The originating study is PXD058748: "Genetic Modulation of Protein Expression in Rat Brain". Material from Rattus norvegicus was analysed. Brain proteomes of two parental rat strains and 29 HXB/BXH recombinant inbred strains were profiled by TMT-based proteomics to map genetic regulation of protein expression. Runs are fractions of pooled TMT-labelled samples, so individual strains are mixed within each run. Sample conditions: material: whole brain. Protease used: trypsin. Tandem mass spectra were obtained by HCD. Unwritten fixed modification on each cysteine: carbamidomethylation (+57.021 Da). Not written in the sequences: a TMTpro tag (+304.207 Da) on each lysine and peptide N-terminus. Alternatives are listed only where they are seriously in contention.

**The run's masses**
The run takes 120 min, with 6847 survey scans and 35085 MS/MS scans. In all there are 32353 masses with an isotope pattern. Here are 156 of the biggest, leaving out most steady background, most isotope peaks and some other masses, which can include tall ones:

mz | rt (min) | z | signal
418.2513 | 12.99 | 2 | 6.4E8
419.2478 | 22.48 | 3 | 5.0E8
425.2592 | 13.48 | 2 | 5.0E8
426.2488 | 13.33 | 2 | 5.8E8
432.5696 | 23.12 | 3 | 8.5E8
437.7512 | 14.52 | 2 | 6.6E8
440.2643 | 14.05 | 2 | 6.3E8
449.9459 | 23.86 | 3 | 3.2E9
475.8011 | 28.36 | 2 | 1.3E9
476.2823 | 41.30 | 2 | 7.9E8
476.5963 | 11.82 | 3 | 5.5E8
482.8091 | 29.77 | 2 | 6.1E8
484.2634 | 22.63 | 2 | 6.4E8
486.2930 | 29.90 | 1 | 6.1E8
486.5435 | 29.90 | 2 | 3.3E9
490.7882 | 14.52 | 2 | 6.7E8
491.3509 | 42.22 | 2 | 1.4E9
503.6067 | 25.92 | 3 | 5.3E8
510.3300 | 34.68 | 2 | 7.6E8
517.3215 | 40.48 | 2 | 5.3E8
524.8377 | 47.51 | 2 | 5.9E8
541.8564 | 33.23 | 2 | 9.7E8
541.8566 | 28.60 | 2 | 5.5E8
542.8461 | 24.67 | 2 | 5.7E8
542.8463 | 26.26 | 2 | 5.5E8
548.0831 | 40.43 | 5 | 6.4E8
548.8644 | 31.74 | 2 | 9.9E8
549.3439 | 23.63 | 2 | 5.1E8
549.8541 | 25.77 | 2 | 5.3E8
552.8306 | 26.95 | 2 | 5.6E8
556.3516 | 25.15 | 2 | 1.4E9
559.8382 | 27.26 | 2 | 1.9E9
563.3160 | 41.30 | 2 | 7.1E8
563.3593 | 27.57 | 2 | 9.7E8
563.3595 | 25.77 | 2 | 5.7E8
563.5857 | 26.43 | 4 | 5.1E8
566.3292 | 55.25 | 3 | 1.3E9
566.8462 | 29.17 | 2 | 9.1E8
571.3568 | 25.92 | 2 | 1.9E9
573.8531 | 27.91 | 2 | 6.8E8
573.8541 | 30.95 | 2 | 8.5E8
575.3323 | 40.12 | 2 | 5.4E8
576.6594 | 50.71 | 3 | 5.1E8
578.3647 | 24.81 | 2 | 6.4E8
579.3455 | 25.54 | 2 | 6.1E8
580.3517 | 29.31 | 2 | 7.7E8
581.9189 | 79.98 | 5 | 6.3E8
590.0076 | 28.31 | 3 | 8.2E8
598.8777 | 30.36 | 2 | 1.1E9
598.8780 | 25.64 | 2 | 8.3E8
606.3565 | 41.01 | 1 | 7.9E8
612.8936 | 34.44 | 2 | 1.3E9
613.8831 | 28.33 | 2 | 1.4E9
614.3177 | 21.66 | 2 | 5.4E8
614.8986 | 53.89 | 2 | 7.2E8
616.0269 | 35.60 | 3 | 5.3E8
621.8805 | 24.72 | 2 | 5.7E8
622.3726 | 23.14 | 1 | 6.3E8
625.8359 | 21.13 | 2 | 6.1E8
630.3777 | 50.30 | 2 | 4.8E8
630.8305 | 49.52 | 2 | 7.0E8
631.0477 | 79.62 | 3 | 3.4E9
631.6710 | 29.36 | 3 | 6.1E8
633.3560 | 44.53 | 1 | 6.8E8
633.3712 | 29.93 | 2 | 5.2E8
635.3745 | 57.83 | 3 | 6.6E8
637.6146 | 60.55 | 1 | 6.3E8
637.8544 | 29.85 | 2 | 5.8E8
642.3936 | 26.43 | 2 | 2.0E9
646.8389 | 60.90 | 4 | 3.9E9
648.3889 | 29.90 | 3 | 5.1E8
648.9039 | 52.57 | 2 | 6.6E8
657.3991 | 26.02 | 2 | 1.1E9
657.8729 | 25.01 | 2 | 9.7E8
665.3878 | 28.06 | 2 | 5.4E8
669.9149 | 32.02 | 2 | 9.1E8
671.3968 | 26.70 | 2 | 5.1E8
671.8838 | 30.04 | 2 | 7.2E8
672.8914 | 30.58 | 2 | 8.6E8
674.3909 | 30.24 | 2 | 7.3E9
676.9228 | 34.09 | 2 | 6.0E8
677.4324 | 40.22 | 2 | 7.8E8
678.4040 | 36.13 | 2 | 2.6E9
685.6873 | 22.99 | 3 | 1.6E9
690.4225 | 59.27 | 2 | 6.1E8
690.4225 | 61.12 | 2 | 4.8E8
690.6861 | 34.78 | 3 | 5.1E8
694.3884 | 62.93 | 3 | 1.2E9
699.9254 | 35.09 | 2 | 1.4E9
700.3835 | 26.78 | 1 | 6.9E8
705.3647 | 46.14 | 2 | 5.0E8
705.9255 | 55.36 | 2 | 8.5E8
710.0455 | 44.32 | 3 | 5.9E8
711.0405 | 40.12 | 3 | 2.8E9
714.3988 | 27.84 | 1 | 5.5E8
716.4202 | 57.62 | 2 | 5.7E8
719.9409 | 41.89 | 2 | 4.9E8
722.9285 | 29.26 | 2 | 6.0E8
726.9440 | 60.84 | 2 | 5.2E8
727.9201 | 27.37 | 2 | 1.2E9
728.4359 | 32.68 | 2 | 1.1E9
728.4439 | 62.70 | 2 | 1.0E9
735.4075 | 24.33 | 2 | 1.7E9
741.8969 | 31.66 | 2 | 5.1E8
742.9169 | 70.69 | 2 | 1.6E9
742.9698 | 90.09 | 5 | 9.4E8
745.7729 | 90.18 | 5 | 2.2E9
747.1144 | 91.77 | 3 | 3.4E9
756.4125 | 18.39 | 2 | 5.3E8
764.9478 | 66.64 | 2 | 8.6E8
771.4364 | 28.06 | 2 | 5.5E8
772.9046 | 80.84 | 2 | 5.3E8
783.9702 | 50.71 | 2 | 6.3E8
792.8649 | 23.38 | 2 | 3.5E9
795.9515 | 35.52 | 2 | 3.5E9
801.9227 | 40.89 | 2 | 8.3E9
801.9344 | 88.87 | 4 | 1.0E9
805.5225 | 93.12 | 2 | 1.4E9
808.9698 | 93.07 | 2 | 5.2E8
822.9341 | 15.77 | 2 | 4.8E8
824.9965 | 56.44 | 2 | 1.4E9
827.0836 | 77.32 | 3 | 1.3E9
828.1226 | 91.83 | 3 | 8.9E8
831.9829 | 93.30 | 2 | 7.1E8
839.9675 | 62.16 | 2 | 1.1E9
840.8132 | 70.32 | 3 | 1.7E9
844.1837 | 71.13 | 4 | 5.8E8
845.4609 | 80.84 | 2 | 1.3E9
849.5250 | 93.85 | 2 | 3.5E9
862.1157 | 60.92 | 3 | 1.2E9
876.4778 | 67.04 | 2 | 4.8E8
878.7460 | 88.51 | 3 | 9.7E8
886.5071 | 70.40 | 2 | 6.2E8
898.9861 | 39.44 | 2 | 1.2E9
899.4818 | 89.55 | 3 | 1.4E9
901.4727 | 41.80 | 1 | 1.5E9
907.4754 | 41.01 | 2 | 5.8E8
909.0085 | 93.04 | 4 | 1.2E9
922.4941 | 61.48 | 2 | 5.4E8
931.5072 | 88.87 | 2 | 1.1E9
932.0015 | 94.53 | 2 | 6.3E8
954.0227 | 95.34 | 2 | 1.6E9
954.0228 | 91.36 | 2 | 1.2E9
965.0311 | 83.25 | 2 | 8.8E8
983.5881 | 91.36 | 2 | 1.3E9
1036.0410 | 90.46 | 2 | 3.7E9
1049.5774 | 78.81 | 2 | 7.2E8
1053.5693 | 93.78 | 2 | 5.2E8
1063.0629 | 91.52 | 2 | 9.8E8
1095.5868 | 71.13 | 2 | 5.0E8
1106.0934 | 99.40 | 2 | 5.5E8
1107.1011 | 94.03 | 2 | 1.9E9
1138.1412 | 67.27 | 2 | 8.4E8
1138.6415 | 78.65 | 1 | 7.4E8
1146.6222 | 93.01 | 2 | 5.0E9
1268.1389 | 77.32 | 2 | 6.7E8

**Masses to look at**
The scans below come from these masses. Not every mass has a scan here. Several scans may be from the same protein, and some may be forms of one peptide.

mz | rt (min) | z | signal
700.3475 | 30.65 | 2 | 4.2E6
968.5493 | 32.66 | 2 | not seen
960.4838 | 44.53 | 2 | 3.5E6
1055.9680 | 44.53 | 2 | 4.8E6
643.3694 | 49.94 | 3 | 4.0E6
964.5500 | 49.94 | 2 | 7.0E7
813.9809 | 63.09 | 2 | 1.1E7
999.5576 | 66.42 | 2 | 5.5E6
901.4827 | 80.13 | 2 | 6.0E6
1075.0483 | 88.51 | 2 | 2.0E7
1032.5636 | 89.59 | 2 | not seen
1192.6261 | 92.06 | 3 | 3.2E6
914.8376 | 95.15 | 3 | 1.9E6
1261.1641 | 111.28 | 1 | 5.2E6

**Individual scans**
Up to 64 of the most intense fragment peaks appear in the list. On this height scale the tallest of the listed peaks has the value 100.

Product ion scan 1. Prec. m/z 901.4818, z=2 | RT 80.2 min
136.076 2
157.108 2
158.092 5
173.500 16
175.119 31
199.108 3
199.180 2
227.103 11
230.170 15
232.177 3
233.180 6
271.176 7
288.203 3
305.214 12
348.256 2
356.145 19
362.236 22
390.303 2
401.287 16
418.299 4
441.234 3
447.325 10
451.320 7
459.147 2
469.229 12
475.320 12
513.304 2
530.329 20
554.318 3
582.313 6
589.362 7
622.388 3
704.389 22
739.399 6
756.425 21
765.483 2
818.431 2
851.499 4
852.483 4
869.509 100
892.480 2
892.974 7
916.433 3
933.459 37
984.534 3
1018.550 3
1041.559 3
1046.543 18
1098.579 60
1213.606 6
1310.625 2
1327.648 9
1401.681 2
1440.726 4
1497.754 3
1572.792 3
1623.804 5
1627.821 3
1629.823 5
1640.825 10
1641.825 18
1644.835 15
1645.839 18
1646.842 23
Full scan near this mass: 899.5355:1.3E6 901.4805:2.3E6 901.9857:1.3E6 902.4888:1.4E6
Proposed sequence: GINDGGDLPEELLR (very strong, 99%)
Protein: Cytohesin-1 (Cyth1, P97694)
Assignments: 869.509: y(7), 1098.579: y(10), 933.459: b(7), 175.119: y(1), 362.236: b(1), 704.389: b(4), 756.425: y(6), 530.329: y(4), 356.145: int. PEE, 1046.543: b(8), 401.287: y(3), 469.229: int. LPEE, 305.214: cleaved tag, 475.320: b(2), 227.103: int. PE, 447.325: a(2), 1327.648: y(12), 271.176: y(2)-NH3, 589.362: b(3), 892.974: prec-NH3^2+, 1213.606: y(11), 739.399: y(6)-NH3, 582.313: int. PEELL, 158.092: y(1)-NH3, 852.483: y(7)-NH3, 1440.726: y(13), 851.499: y(7)-H2O, 199.108: int. PE-CO, 984.534: y(8), 1041.559: y(9), 916.433: b(7)-NH3, 288.203: y(2), 1018.550: a(8), 892.480: prec-H2O^2+, 1310.625: y(12)-NH3, 157.108: y(1)-H2O, 1401.681: b(11), 818.431: b(6), 513.304: y(4)-NH3

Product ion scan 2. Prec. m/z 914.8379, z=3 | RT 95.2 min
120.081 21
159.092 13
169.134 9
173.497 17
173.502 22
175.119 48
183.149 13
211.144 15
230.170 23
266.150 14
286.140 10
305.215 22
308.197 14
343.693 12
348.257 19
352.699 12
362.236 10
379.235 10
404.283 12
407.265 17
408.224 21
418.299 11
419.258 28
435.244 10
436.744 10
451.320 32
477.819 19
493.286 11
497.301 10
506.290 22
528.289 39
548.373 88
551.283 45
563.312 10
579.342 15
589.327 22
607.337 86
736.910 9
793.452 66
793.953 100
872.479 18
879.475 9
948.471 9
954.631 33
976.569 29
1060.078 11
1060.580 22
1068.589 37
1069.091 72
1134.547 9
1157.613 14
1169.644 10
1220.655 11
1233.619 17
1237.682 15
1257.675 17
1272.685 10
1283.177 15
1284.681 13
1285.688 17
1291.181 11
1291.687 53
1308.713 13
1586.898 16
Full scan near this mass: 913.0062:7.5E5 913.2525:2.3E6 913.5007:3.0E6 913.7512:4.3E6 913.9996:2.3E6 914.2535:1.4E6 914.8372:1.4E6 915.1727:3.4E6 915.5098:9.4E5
Proposed sequence: GGSTPPALGDLFAGGFPVLRPAGQR (very strong, 99%)
Protein: WAS/WASL-interacting protein family member 3 (Wipf3, Q9Z0G8)
Assignments: 793.953: y(15)^2+ iso1, 607.337: b(4), 1069.091: y(21)^2+ iso1, 793.452: y(15)^2+, 175.119: y(1), 551.283: int. PPALGD, 528.289: y(5), 1068.589: y(21)^2+, 976.569: y(9)-NH3, 419.258: b(2), 1060.580: y(21)-NH3^2+ iso1, 305.215: cleaved tag, 506.290: b(3), 589.327: b(4)-H2O, 120.081: F immonium, 872.479: b(7), 579.342: a(4), 1237.682: y(12)-NH3, 266.150: int. PPA, 1157.613: b(10), 1308.713: y(13)-NH3, 1060.078: y(21)-NH3^2+, 379.235: int. PPAL, 497.301: y(9)^2+, 362.236: b(1), 286.140: int. STP, 879.475: y(17)^2+, 736.910: y(14)^2+

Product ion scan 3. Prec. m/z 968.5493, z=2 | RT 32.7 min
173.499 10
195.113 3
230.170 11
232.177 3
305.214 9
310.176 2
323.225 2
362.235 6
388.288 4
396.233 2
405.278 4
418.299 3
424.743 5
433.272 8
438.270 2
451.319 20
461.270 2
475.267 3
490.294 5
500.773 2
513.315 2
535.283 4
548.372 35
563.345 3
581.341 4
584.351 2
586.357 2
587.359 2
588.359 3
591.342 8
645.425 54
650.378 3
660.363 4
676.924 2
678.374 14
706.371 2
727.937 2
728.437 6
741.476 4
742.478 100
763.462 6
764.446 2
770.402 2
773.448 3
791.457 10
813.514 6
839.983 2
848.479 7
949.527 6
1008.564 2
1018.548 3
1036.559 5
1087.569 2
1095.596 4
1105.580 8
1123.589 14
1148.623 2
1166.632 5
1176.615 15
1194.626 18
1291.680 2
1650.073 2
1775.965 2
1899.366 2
Proposed sequence: GAGTSLGTSSAPPPK (very strong, 99%)
Protein: 5-hydroxytryptamine receptor 1A (Htr1a, P19327)
Assignments: 742.478: y(4), 645.425: y(3), 548.372: y(2), 451.319: y(1), 1194.626: b(11), 1176.615: b(11)-H2O, 1123.589: b(10), 678.374: b(5), 791.457: b(6), 305.214: cleaved tag, 591.342: b(4), 433.272: b(2), 1105.580: b(10)-H2O, 848.479: b(7), 362.235: b(1), 949.527: b(8), 763.462: a(6), 813.514: y(5), 1036.559: b(9), 490.294: b(3), 1166.632: a(11), 1095.596: a(10), 660.363: b(5)-H2O, 405.278: a(2), 773.448: b(6)-H2O, 195.113: int. PP, 1018.548: b(9)-H2O, 650.378: a(5), 563.345: a(4), 1291.680: b(12), 1008.564: a(9)

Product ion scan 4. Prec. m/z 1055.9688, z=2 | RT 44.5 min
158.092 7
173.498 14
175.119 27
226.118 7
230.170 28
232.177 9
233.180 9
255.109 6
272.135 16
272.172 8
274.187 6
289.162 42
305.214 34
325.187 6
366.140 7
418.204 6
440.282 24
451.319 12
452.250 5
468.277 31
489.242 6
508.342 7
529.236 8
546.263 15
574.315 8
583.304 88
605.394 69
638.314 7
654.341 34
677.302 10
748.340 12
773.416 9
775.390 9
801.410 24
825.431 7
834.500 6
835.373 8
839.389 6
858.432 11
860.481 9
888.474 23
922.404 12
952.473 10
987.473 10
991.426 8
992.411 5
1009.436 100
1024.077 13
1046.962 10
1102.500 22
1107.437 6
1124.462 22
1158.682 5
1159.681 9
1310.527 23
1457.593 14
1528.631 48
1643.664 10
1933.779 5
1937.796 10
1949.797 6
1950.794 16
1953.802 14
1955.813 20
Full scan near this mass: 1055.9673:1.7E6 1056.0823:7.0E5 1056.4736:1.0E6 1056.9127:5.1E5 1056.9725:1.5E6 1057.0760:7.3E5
Proposed sequence: YDAFGEDSSSAMGAENR (very strong, 99%)
Protein: Nucleolar protein 58 (Nop58, Q9QZ86)
Assignments: 1009.436: y(10), 583.304: b(2), 1528.631: y(15), 289.162: y(2), 654.341: b(3), 305.214: cleaved tag, 468.277: b(1), 175.119: y(1), 801.410: b(4), 440.282: a(1), 1310.527: y(13), 1102.500: b(7), 1124.462: y(11), 272.135: y(2)-NH3, 546.263: y(5), 1457.593: y(14), 748.340: y(7), 922.404: y(9), 858.432: b(5), 987.473: b(6), 677.302: y(6), 1046.962: prec-H2O^2+, 1643.664: y(16), 773.416: a(4), 835.373: y(8), 529.236: y(5)-NH3, 991.426: y(10)-H2O, 158.092: y(1)-NH3, 418.204: y(3), 1107.437: y(11)-NH3, 489.242: y(4), 992.411: y(10)-NH3

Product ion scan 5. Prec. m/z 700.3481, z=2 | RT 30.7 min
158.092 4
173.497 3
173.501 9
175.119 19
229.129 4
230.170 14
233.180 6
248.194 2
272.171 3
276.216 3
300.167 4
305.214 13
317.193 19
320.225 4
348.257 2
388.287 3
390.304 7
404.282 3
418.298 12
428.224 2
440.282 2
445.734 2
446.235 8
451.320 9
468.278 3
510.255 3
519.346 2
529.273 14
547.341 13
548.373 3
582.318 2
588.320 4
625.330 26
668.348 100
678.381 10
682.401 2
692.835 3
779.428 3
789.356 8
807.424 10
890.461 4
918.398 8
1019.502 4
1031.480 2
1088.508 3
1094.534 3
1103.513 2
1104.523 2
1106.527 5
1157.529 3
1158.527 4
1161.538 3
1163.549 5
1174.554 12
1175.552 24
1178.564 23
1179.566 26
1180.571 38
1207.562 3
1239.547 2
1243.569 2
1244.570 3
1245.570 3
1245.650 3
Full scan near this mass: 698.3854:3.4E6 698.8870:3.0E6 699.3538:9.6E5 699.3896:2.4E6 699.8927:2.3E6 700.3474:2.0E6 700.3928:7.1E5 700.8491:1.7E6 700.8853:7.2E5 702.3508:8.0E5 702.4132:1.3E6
Proposed sequence: LEMEM(ox)EAAR (very strong, 99%)
Protein: Non-POU domain-containing octamer-binding protein (Nono, Q5FVM4)
Assignments: 668.348: prec-CH4SO^2+, 175.119: y(1), 317.193: y(3), 529.273: y(5)-CH4SO, 305.214: cleaved tag, 547.341: b(2), 418.298: b(1), 807.424: b(4), 678.381: b(3), 918.398: y(8)-CH4SO, 789.356: y(7)-CH4SO, 446.235: y(4), 390.304: a(1), 890.461: b(5)-CH4SO, 229.129: y(2)-NH3, 158.092: y(1)-NH3, 1019.502: b(6)-CH4SO, 300.167: y(3)-NH3, 1207.562: b(8)-H2O, 779.428: a(4), 428.224: y(4)-H2O, 519.346: a(2)

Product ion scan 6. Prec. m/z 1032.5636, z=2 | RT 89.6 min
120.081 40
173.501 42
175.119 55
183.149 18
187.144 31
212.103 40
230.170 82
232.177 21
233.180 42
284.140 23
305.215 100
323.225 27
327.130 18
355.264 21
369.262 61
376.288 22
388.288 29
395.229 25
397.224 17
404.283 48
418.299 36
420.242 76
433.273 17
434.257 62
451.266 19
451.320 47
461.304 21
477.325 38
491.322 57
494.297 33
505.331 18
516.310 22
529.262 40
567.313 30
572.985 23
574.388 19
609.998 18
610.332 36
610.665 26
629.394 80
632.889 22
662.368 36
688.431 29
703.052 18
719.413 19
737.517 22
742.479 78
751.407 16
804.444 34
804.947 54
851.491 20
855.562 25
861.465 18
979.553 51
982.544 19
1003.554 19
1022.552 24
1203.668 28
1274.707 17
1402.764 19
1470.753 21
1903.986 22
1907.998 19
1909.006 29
Proposed sequence: DIEQASLAAVSQSLATR (strong, 90%)
Protein: Talin 2 (Tln2, D3ZA84)
Assignments: 305.215: cleaved tag, 420.242: b(1), 175.119: y(1), 662.368: b(3), 1003.554: y(10), 1402.764: y(14), 505.331: a(2), 861.465: b(5), 1274.707: y(13)

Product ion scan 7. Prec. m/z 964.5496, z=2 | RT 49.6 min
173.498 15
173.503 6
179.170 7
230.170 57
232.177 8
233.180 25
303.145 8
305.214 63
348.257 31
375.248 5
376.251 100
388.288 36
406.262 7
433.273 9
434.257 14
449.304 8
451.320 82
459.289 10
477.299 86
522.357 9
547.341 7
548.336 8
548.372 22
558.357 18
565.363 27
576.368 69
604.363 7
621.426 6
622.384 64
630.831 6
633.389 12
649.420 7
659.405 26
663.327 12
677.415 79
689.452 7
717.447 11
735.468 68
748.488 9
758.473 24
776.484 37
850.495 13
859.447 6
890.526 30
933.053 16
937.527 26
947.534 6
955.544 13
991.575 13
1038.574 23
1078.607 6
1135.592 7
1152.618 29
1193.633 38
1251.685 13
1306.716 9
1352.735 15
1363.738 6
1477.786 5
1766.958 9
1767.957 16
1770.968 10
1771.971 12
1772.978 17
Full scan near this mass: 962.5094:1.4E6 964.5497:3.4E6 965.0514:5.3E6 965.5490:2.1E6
Proposed sequence: ATVTVNTSDLGNK (very strong, 99%)
Protein: Inositol 1,4,5-trisphosphate-gated calcium channel ITPR1 (Itpr1, P29994)
Assignments: 376.251: b(1), 477.299: b(2), 451.320: y(1), 677.415: b(4), 576.368: b(3), 735.468: y(4), 622.384: y(3), 305.214: cleaved tag, 1193.633: b(9), 776.484: b(5), 348.257: a(1), 890.526: b(6), 1152.618: y(8), 565.363: y(2), 659.405: b(4)-H2O, 937.527: y(6), 758.473: b(5)-H2O, 1038.574: y(7), 548.372: a(3), 558.357: b(3)-H2O, 1352.735: y(10), 850.495: y(5), 955.544: prec-H2O^2+, 1251.685: y(9), 991.575: b(7), 459.289: b(2)-H2O, 1306.716: b(10), 748.488: a(5), 449.304: a(2), 548.336: y(2)-NH3, 649.420: a(4), 1135.592: y(8)-NH3, 1078.607: b(8), 1363.738: b(11), 1477.786: b(12)

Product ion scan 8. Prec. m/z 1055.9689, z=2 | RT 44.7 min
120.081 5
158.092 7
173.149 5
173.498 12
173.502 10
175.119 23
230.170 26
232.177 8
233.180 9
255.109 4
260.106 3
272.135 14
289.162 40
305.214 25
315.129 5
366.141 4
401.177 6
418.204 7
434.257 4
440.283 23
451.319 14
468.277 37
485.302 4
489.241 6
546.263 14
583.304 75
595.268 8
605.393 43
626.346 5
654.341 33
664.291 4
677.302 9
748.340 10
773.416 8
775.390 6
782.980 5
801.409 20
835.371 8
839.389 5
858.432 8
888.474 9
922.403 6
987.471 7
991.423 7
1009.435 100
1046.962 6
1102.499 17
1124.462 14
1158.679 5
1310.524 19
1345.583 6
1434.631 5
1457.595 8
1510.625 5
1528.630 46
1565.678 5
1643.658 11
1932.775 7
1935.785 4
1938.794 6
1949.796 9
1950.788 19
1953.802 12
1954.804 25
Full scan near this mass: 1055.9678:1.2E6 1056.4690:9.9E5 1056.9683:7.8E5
Same precursor as scan 4 and at about the same time. The peaks in common include that scan's y(8), y(9), y(10), y(11), y(13), y(14), y(15) and y(16).
Proposed sequence: YDAFGEDSSSAMGAENR (very strong, 99%)
Protein: Nucleolar protein 58 (Nop58, Q9QZ86)
Assignments: 1009.435: y(10), 583.304: b(2), 1528.630: y(15), 289.162: y(2), 468.277: b(1), 654.341: b(3), 305.214: cleaved tag, 440.283: a(1), 175.119: y(1), 801.409: b(4), 1310.524: y(13), 1102.499: b(7), 1124.462: y(11), 272.135: y(2)-NH3, 546.263: y(5), 1643.658: y(16), 748.340: y(7), 677.302: y(6), 773.416: a(4), 1457.595: y(14), 858.432: b(5), 835.371: y(8), 158.092: y(1)-NH3, 418.204: y(3), 987.471: b(6), 991.423: y(10)-H2O, 401.177: y(3)-NH3, 1046.962: prec-H2O^2+, 489.241: y(4), 922.403: y(9), 1345.583: b(10)-H2O, 1434.631: b(11), 626.346: a(3), 1510.625: y(15)-H2O, 315.129: int. AEN, 1565.678: b(12), 120.081: F immonium, 260.106: int. AMG

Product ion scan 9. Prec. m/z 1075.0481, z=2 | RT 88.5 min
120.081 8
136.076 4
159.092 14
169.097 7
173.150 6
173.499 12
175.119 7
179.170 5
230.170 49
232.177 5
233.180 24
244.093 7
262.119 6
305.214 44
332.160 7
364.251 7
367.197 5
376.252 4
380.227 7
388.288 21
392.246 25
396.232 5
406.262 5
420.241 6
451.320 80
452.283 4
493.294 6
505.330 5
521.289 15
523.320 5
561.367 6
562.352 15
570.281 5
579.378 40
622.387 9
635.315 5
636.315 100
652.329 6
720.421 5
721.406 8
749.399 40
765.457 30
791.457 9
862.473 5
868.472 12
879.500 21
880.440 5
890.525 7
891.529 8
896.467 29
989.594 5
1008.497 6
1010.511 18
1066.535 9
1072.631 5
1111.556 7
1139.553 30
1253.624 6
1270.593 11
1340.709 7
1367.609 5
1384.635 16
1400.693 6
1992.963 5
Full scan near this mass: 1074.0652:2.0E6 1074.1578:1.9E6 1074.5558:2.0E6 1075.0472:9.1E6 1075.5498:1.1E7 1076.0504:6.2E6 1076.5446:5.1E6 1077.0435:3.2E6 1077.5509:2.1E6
Proposed sequence: SEDLFNEMNWQK (very strong, 99%)
Protein: Inositol 1,4,5-trisphosphate-gated calcium channel ITPR1 (Itpr1, P29994)
Assignments: 636.315: b(3), 451.320: y(1), 305.214: cleaved tag, 579.378: y(2), 749.399: b(4), 1139.553: b(7), 765.457: y(3), 896.467: b(5), 392.246: b(1), 879.500: y(4), 1010.511: b(6), 1384.635: b(9), 521.289: b(2), 562.352: y(2)-NH3, 159.092: W immonium, 868.472: a(5), 1270.593: b(8), 1066.535: prec-NH3^2+, 120.081: F immonium, 721.406: a(4), 244.093: int. NE, 1111.556: a(7), 364.251: a(1), 1253.624: y(7), 262.119: int. FN, 493.294: a(2), 1400.693: y(8), 561.367: y(2)-H2O, 862.473: y(4)-NH3, 1367.609: b(9)-NH3

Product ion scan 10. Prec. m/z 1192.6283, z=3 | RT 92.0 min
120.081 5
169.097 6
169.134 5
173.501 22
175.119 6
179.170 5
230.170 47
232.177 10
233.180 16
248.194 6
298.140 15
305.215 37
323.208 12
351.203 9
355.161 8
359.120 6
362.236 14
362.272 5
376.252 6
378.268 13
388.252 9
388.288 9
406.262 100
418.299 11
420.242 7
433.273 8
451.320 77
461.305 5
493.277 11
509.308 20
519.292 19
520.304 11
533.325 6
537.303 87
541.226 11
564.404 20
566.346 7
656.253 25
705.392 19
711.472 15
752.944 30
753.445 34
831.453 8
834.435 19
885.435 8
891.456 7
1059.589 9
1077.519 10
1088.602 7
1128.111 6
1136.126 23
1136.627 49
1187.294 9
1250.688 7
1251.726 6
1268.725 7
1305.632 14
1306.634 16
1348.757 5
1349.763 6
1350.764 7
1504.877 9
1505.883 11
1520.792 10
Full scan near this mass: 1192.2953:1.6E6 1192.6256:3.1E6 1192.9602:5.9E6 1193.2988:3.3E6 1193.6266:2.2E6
Proposed sequence: TMPAEGADDIPGPVTWEPRPENSIFLK (strong, 90%)
Protein: Insulin-like growth factor 1 receptor (Igf1r, P24062)
Assignments: 406.262: b(1), 537.303: b(2), 451.320: y(1), 1136.627: y(17)^2+ iso1, 305.215: cleaved tag, 753.445: y(10)^2+ iso1, 752.944: y(10)^2+, 1136.126: y(17)^2+, 564.404: y(2), 509.308: a(2), 705.392: b(4), 834.435: b(5), 519.292: b(2)-H2O, 1306.634: b(10) iso1, 298.140: int. PAE, 711.472: y(3), 1305.632: b(10), 378.268: a(1), 1505.883: y(10) iso1, 541.226: int. PAEGAD, 1077.519: b(8), 351.203: int. PGPV, 1504.877: y(10), 355.161: int. PAEG, 891.456: b(6), 169.097: int. PA, 1251.726: y(8), 359.120: int. GADD, 120.081: F immonium

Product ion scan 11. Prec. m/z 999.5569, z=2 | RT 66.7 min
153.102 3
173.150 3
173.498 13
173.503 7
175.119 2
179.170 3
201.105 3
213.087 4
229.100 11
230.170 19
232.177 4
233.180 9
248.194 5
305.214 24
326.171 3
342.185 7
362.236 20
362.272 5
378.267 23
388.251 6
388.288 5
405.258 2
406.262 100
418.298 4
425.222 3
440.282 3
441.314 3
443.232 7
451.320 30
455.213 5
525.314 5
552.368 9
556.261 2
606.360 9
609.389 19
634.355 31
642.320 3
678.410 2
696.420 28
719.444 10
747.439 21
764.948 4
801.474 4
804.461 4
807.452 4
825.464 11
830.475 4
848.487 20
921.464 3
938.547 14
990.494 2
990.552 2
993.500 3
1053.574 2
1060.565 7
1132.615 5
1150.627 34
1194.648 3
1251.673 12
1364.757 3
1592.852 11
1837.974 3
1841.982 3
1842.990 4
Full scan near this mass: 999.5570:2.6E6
Proposed sequence: TPMITPDLESGTK (very strong, 99%)
Protein: Plexin-A1 (Plxna1, A0A8I6AGW9)
Assignments: 406.262: b(1), 1150.627: y(8), 634.355: b(3), 451.320: y(1), 696.420: y(4), 305.214: cleaved tag, 378.267: a(1), 747.439: b(4), 848.487: b(5), 609.389: y(3), 938.547: y(6), 1251.673: y(9), 825.464: y(5), 1592.852: y(12), 229.100: int. PM, 719.444: a(4), 552.368: y(2), 606.360: a(3), 443.232: int. PMIT, 1060.565: b(7), 342.185: int. PMI, 1132.615: y(8)-H2O, 455.213: int. PDLE, 213.087: int. PD, 807.452: y(5)-H2O, 830.475: b(5)-H2O, 201.105: int. PM-CO, 1364.757: y(10), 326.171: int. PDL, 1053.574: y(7), 678.410: y(4)-H2O, 990.552: prec-H2O^2+

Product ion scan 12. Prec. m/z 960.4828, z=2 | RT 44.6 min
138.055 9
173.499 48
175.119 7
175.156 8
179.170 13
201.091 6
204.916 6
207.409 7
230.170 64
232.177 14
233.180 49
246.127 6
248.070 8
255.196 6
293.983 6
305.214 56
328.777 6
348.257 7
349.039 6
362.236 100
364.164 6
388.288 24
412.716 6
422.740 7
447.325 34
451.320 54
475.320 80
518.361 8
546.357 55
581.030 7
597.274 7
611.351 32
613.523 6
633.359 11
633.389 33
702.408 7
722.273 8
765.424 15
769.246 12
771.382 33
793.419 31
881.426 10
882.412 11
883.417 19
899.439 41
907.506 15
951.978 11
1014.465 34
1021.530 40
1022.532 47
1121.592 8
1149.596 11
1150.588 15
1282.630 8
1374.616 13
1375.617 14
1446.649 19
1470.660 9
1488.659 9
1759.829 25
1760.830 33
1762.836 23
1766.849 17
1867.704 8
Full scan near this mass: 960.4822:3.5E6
Proposed sequence: GIASCIDQCCK (very strong, 99%)
Protein: Sorting nexin 7 (Snx7, F7EXP7)
Assignments: 362.236: b(1), 475.320: b(2), 305.214: cleaved tag, 546.357: b(3), 451.320: y(1), 1022.532: b(7) iso1, 899.439: y(4), 1021.530: b(7), 447.325: a(2), 1014.465: y(5), 633.389: b(4), 771.382: y(3), 611.351: y(2), 793.419: b(5), 765.424: a(5), 1375.617: y(8) iso1, 1374.616: y(8), 951.978: prec-NH3^2+, 1149.596: b(8), 882.412: y(4)-NH3, 881.426: y(4)-H2O, 1121.592: a(8), 518.361: a(3), 248.070: int. SC

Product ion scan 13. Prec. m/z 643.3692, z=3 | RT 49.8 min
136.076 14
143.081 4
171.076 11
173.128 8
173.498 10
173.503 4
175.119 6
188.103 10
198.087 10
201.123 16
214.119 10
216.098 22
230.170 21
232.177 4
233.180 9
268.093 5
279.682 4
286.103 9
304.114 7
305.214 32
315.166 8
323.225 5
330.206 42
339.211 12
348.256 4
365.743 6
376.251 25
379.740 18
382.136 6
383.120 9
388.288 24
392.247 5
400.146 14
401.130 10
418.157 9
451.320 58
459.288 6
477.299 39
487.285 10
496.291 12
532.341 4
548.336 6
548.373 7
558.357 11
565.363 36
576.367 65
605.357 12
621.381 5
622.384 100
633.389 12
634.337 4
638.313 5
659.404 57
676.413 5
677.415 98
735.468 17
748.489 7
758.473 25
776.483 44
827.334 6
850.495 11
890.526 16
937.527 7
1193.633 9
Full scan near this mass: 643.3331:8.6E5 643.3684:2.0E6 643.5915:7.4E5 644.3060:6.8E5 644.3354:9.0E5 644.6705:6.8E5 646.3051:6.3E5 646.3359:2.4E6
The same neutral mass as scan 7, at another charge and at about the same time. The peaks in common include that scan's b(6), b(9), y(1), y(2), y(3), y(4), y(5) and y(6).
Proposed sequence: ATVTVNTSDLGNK (very strong, 99%)
Protein: Inositol 1,4,5-trisphosphate-gated calcium channel ITPR1 (Itpr1, P29994)
Assignments: 622.384: y(3), 677.415: b(4), 576.367: b(3), 451.320: y(1), 659.404: b(4)-H2O, 776.483: b(5), 477.299: b(2), 565.363: y(2), 305.214: cleaved tag, 758.473: b(5)-H2O, 376.251: b(1), 216.098: int. NT, 735.468: y(4), 890.526: b(6), 201.123: int. TV, 605.357: y(3)-NH3, 850.495: y(5), 558.357: b(3)-H2O, 188.103: int. NT-CO, 198.087: int. NT-H2O, 214.119: int. VN, 1193.633: b(9), 286.103: int. TSD-H2O, 418.157: int. NTSD, 315.166: int. TVN, 173.128: int. TV-CO, 937.527: y(6), 548.373: a(3), 304.114: int. TSD, 748.489: a(5), 459.288: b(2)-H2O, 548.336: y(2)-NH3, 348.256: a(1)

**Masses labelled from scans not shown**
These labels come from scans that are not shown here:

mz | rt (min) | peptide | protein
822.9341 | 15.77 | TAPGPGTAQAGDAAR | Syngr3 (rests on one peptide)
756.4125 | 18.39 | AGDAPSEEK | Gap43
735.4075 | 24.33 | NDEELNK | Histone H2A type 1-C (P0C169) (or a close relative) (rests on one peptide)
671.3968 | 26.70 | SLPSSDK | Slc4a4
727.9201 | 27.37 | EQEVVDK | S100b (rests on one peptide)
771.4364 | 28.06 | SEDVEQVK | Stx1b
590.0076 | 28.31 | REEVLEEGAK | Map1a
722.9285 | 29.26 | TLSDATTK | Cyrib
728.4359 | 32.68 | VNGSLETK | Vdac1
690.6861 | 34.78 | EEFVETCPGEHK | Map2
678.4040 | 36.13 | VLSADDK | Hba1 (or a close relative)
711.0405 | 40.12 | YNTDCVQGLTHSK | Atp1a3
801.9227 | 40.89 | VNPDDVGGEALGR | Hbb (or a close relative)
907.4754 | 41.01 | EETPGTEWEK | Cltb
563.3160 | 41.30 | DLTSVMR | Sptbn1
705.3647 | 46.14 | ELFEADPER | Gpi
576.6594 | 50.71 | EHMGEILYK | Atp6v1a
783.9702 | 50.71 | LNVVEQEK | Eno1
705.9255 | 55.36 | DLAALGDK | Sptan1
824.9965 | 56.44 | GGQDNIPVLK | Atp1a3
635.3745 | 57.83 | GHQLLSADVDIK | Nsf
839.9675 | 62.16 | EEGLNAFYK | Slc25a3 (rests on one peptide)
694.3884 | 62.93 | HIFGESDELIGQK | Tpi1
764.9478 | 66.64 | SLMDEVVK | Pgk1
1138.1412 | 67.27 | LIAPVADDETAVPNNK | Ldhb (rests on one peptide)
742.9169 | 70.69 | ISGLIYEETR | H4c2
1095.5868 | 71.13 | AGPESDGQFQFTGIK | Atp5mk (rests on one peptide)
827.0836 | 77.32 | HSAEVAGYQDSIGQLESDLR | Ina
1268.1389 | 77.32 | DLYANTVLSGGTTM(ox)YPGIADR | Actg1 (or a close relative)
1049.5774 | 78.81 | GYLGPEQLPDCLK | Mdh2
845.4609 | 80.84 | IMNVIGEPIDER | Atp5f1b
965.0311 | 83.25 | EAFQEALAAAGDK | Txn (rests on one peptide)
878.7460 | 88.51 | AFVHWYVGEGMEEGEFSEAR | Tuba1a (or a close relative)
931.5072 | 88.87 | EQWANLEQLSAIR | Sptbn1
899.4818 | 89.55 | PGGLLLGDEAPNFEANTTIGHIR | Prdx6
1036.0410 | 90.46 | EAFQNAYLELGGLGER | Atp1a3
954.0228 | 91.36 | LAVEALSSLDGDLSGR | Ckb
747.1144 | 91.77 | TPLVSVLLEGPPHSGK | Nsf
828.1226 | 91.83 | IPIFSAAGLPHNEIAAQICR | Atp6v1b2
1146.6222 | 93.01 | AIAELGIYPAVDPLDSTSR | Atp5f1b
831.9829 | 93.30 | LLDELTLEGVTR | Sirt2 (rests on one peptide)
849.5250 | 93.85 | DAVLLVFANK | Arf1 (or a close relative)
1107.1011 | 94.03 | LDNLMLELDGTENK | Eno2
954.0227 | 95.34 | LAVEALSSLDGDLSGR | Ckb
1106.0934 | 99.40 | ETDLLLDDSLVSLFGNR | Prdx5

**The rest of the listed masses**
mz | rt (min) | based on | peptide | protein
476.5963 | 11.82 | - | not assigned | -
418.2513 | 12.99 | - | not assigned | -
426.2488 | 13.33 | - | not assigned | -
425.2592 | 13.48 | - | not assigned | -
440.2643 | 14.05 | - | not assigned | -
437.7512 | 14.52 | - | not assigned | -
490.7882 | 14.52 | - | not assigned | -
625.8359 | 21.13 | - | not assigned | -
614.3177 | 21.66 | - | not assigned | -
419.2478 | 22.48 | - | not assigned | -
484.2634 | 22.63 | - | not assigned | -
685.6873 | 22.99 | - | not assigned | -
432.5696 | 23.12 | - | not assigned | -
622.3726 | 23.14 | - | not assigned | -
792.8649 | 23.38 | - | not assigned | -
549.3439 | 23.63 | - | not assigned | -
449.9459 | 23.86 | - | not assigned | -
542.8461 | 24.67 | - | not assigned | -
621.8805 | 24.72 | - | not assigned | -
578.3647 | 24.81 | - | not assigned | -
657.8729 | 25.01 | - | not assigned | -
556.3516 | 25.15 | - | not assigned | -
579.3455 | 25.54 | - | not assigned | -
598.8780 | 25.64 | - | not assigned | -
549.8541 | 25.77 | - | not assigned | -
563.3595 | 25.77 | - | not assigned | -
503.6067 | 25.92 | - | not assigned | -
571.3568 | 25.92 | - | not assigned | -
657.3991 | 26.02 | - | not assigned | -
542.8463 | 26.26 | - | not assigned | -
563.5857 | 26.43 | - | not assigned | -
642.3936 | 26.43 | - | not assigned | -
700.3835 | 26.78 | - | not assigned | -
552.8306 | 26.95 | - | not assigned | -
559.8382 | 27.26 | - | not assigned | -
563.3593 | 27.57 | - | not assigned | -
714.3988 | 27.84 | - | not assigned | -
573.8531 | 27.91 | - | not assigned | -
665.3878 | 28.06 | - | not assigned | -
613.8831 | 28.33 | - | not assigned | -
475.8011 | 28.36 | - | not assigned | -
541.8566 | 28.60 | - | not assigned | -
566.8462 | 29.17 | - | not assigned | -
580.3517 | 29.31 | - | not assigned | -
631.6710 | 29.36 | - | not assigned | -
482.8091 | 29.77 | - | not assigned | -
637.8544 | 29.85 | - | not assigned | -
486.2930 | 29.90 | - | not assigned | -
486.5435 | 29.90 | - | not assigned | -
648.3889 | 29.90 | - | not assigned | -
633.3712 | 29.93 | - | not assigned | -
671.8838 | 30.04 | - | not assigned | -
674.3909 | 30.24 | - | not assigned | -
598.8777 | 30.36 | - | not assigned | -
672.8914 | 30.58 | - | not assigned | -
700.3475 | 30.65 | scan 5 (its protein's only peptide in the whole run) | LEMEM(ox)EAAR | Nono (rests on one peptide)
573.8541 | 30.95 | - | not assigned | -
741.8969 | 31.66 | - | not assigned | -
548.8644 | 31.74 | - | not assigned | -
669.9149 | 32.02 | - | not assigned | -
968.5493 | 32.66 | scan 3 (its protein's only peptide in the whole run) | GAGTSLGTSSAPPPK | Htr1a (rests on one peptide)
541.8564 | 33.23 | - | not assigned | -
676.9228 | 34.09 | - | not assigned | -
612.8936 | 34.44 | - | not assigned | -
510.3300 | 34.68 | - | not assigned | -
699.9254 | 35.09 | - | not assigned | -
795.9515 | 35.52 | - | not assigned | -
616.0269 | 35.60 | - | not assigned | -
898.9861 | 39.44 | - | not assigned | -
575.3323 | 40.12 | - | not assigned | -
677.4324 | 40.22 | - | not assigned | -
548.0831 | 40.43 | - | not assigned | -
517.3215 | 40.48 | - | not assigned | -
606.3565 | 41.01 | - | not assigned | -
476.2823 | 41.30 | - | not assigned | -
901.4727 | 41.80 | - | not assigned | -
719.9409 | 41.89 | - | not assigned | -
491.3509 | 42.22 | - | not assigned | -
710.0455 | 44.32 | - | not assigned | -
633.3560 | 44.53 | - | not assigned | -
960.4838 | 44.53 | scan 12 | GIASCIDQCCK | Snx7
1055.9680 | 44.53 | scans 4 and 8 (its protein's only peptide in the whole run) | YDAFGEDSSSAMGAENR | Nop58 (rests on one peptide)
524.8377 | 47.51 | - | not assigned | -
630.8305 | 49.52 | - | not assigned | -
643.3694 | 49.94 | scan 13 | ATVTVNTSDLGNK | Itpr1
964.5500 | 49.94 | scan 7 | ATVTVNTSDLGNK | Itpr1
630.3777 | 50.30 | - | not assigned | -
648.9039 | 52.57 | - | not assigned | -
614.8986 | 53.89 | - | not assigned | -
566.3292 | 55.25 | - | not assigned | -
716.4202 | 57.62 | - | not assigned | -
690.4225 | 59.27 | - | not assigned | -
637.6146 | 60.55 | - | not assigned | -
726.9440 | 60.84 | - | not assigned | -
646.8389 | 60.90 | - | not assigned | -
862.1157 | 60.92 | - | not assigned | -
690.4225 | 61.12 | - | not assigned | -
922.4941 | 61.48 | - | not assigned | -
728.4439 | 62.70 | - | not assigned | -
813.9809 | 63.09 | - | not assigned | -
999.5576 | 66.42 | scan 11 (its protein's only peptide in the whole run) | TPMITPDLESGTK | Plxna1 (rests on one peptide)
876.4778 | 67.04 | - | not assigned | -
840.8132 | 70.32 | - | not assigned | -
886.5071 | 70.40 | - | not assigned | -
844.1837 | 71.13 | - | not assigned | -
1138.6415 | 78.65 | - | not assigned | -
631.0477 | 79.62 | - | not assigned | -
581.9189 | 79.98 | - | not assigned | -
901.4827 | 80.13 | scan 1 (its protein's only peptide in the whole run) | GINDGGDLPEELLR | Cyth1 (rests on one peptide)
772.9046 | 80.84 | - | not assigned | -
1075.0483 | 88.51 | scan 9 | SEDLFNEMNWQK | Itpr1
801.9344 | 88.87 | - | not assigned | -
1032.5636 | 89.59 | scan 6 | DIEQASLAAVSQSLATR | Tln2
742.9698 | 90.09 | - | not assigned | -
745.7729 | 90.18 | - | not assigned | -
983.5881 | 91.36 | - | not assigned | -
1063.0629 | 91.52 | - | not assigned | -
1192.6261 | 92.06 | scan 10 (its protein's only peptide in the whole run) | TMPAEGADDIPGPVTWEPRPENSIFLK | Igf1r (rests on one peptide)
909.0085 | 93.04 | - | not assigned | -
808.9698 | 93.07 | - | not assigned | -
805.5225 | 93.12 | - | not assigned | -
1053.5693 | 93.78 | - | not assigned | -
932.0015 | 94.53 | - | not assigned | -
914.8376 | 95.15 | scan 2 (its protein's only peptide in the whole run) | GGSTPPALGDLFAGGFPVLRPAGQR | Wipf3 (rests on one peptide)
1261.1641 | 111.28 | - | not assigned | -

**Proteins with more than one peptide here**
- Scans 7, 9 and 13: 2 peptides of Inositol 1,4,5-trisphosphate-gated calcium channel ITPR1 (Itpr1, P29994). These scans cover residues 1873-1885 and 2247-2258 of its 2750 residues.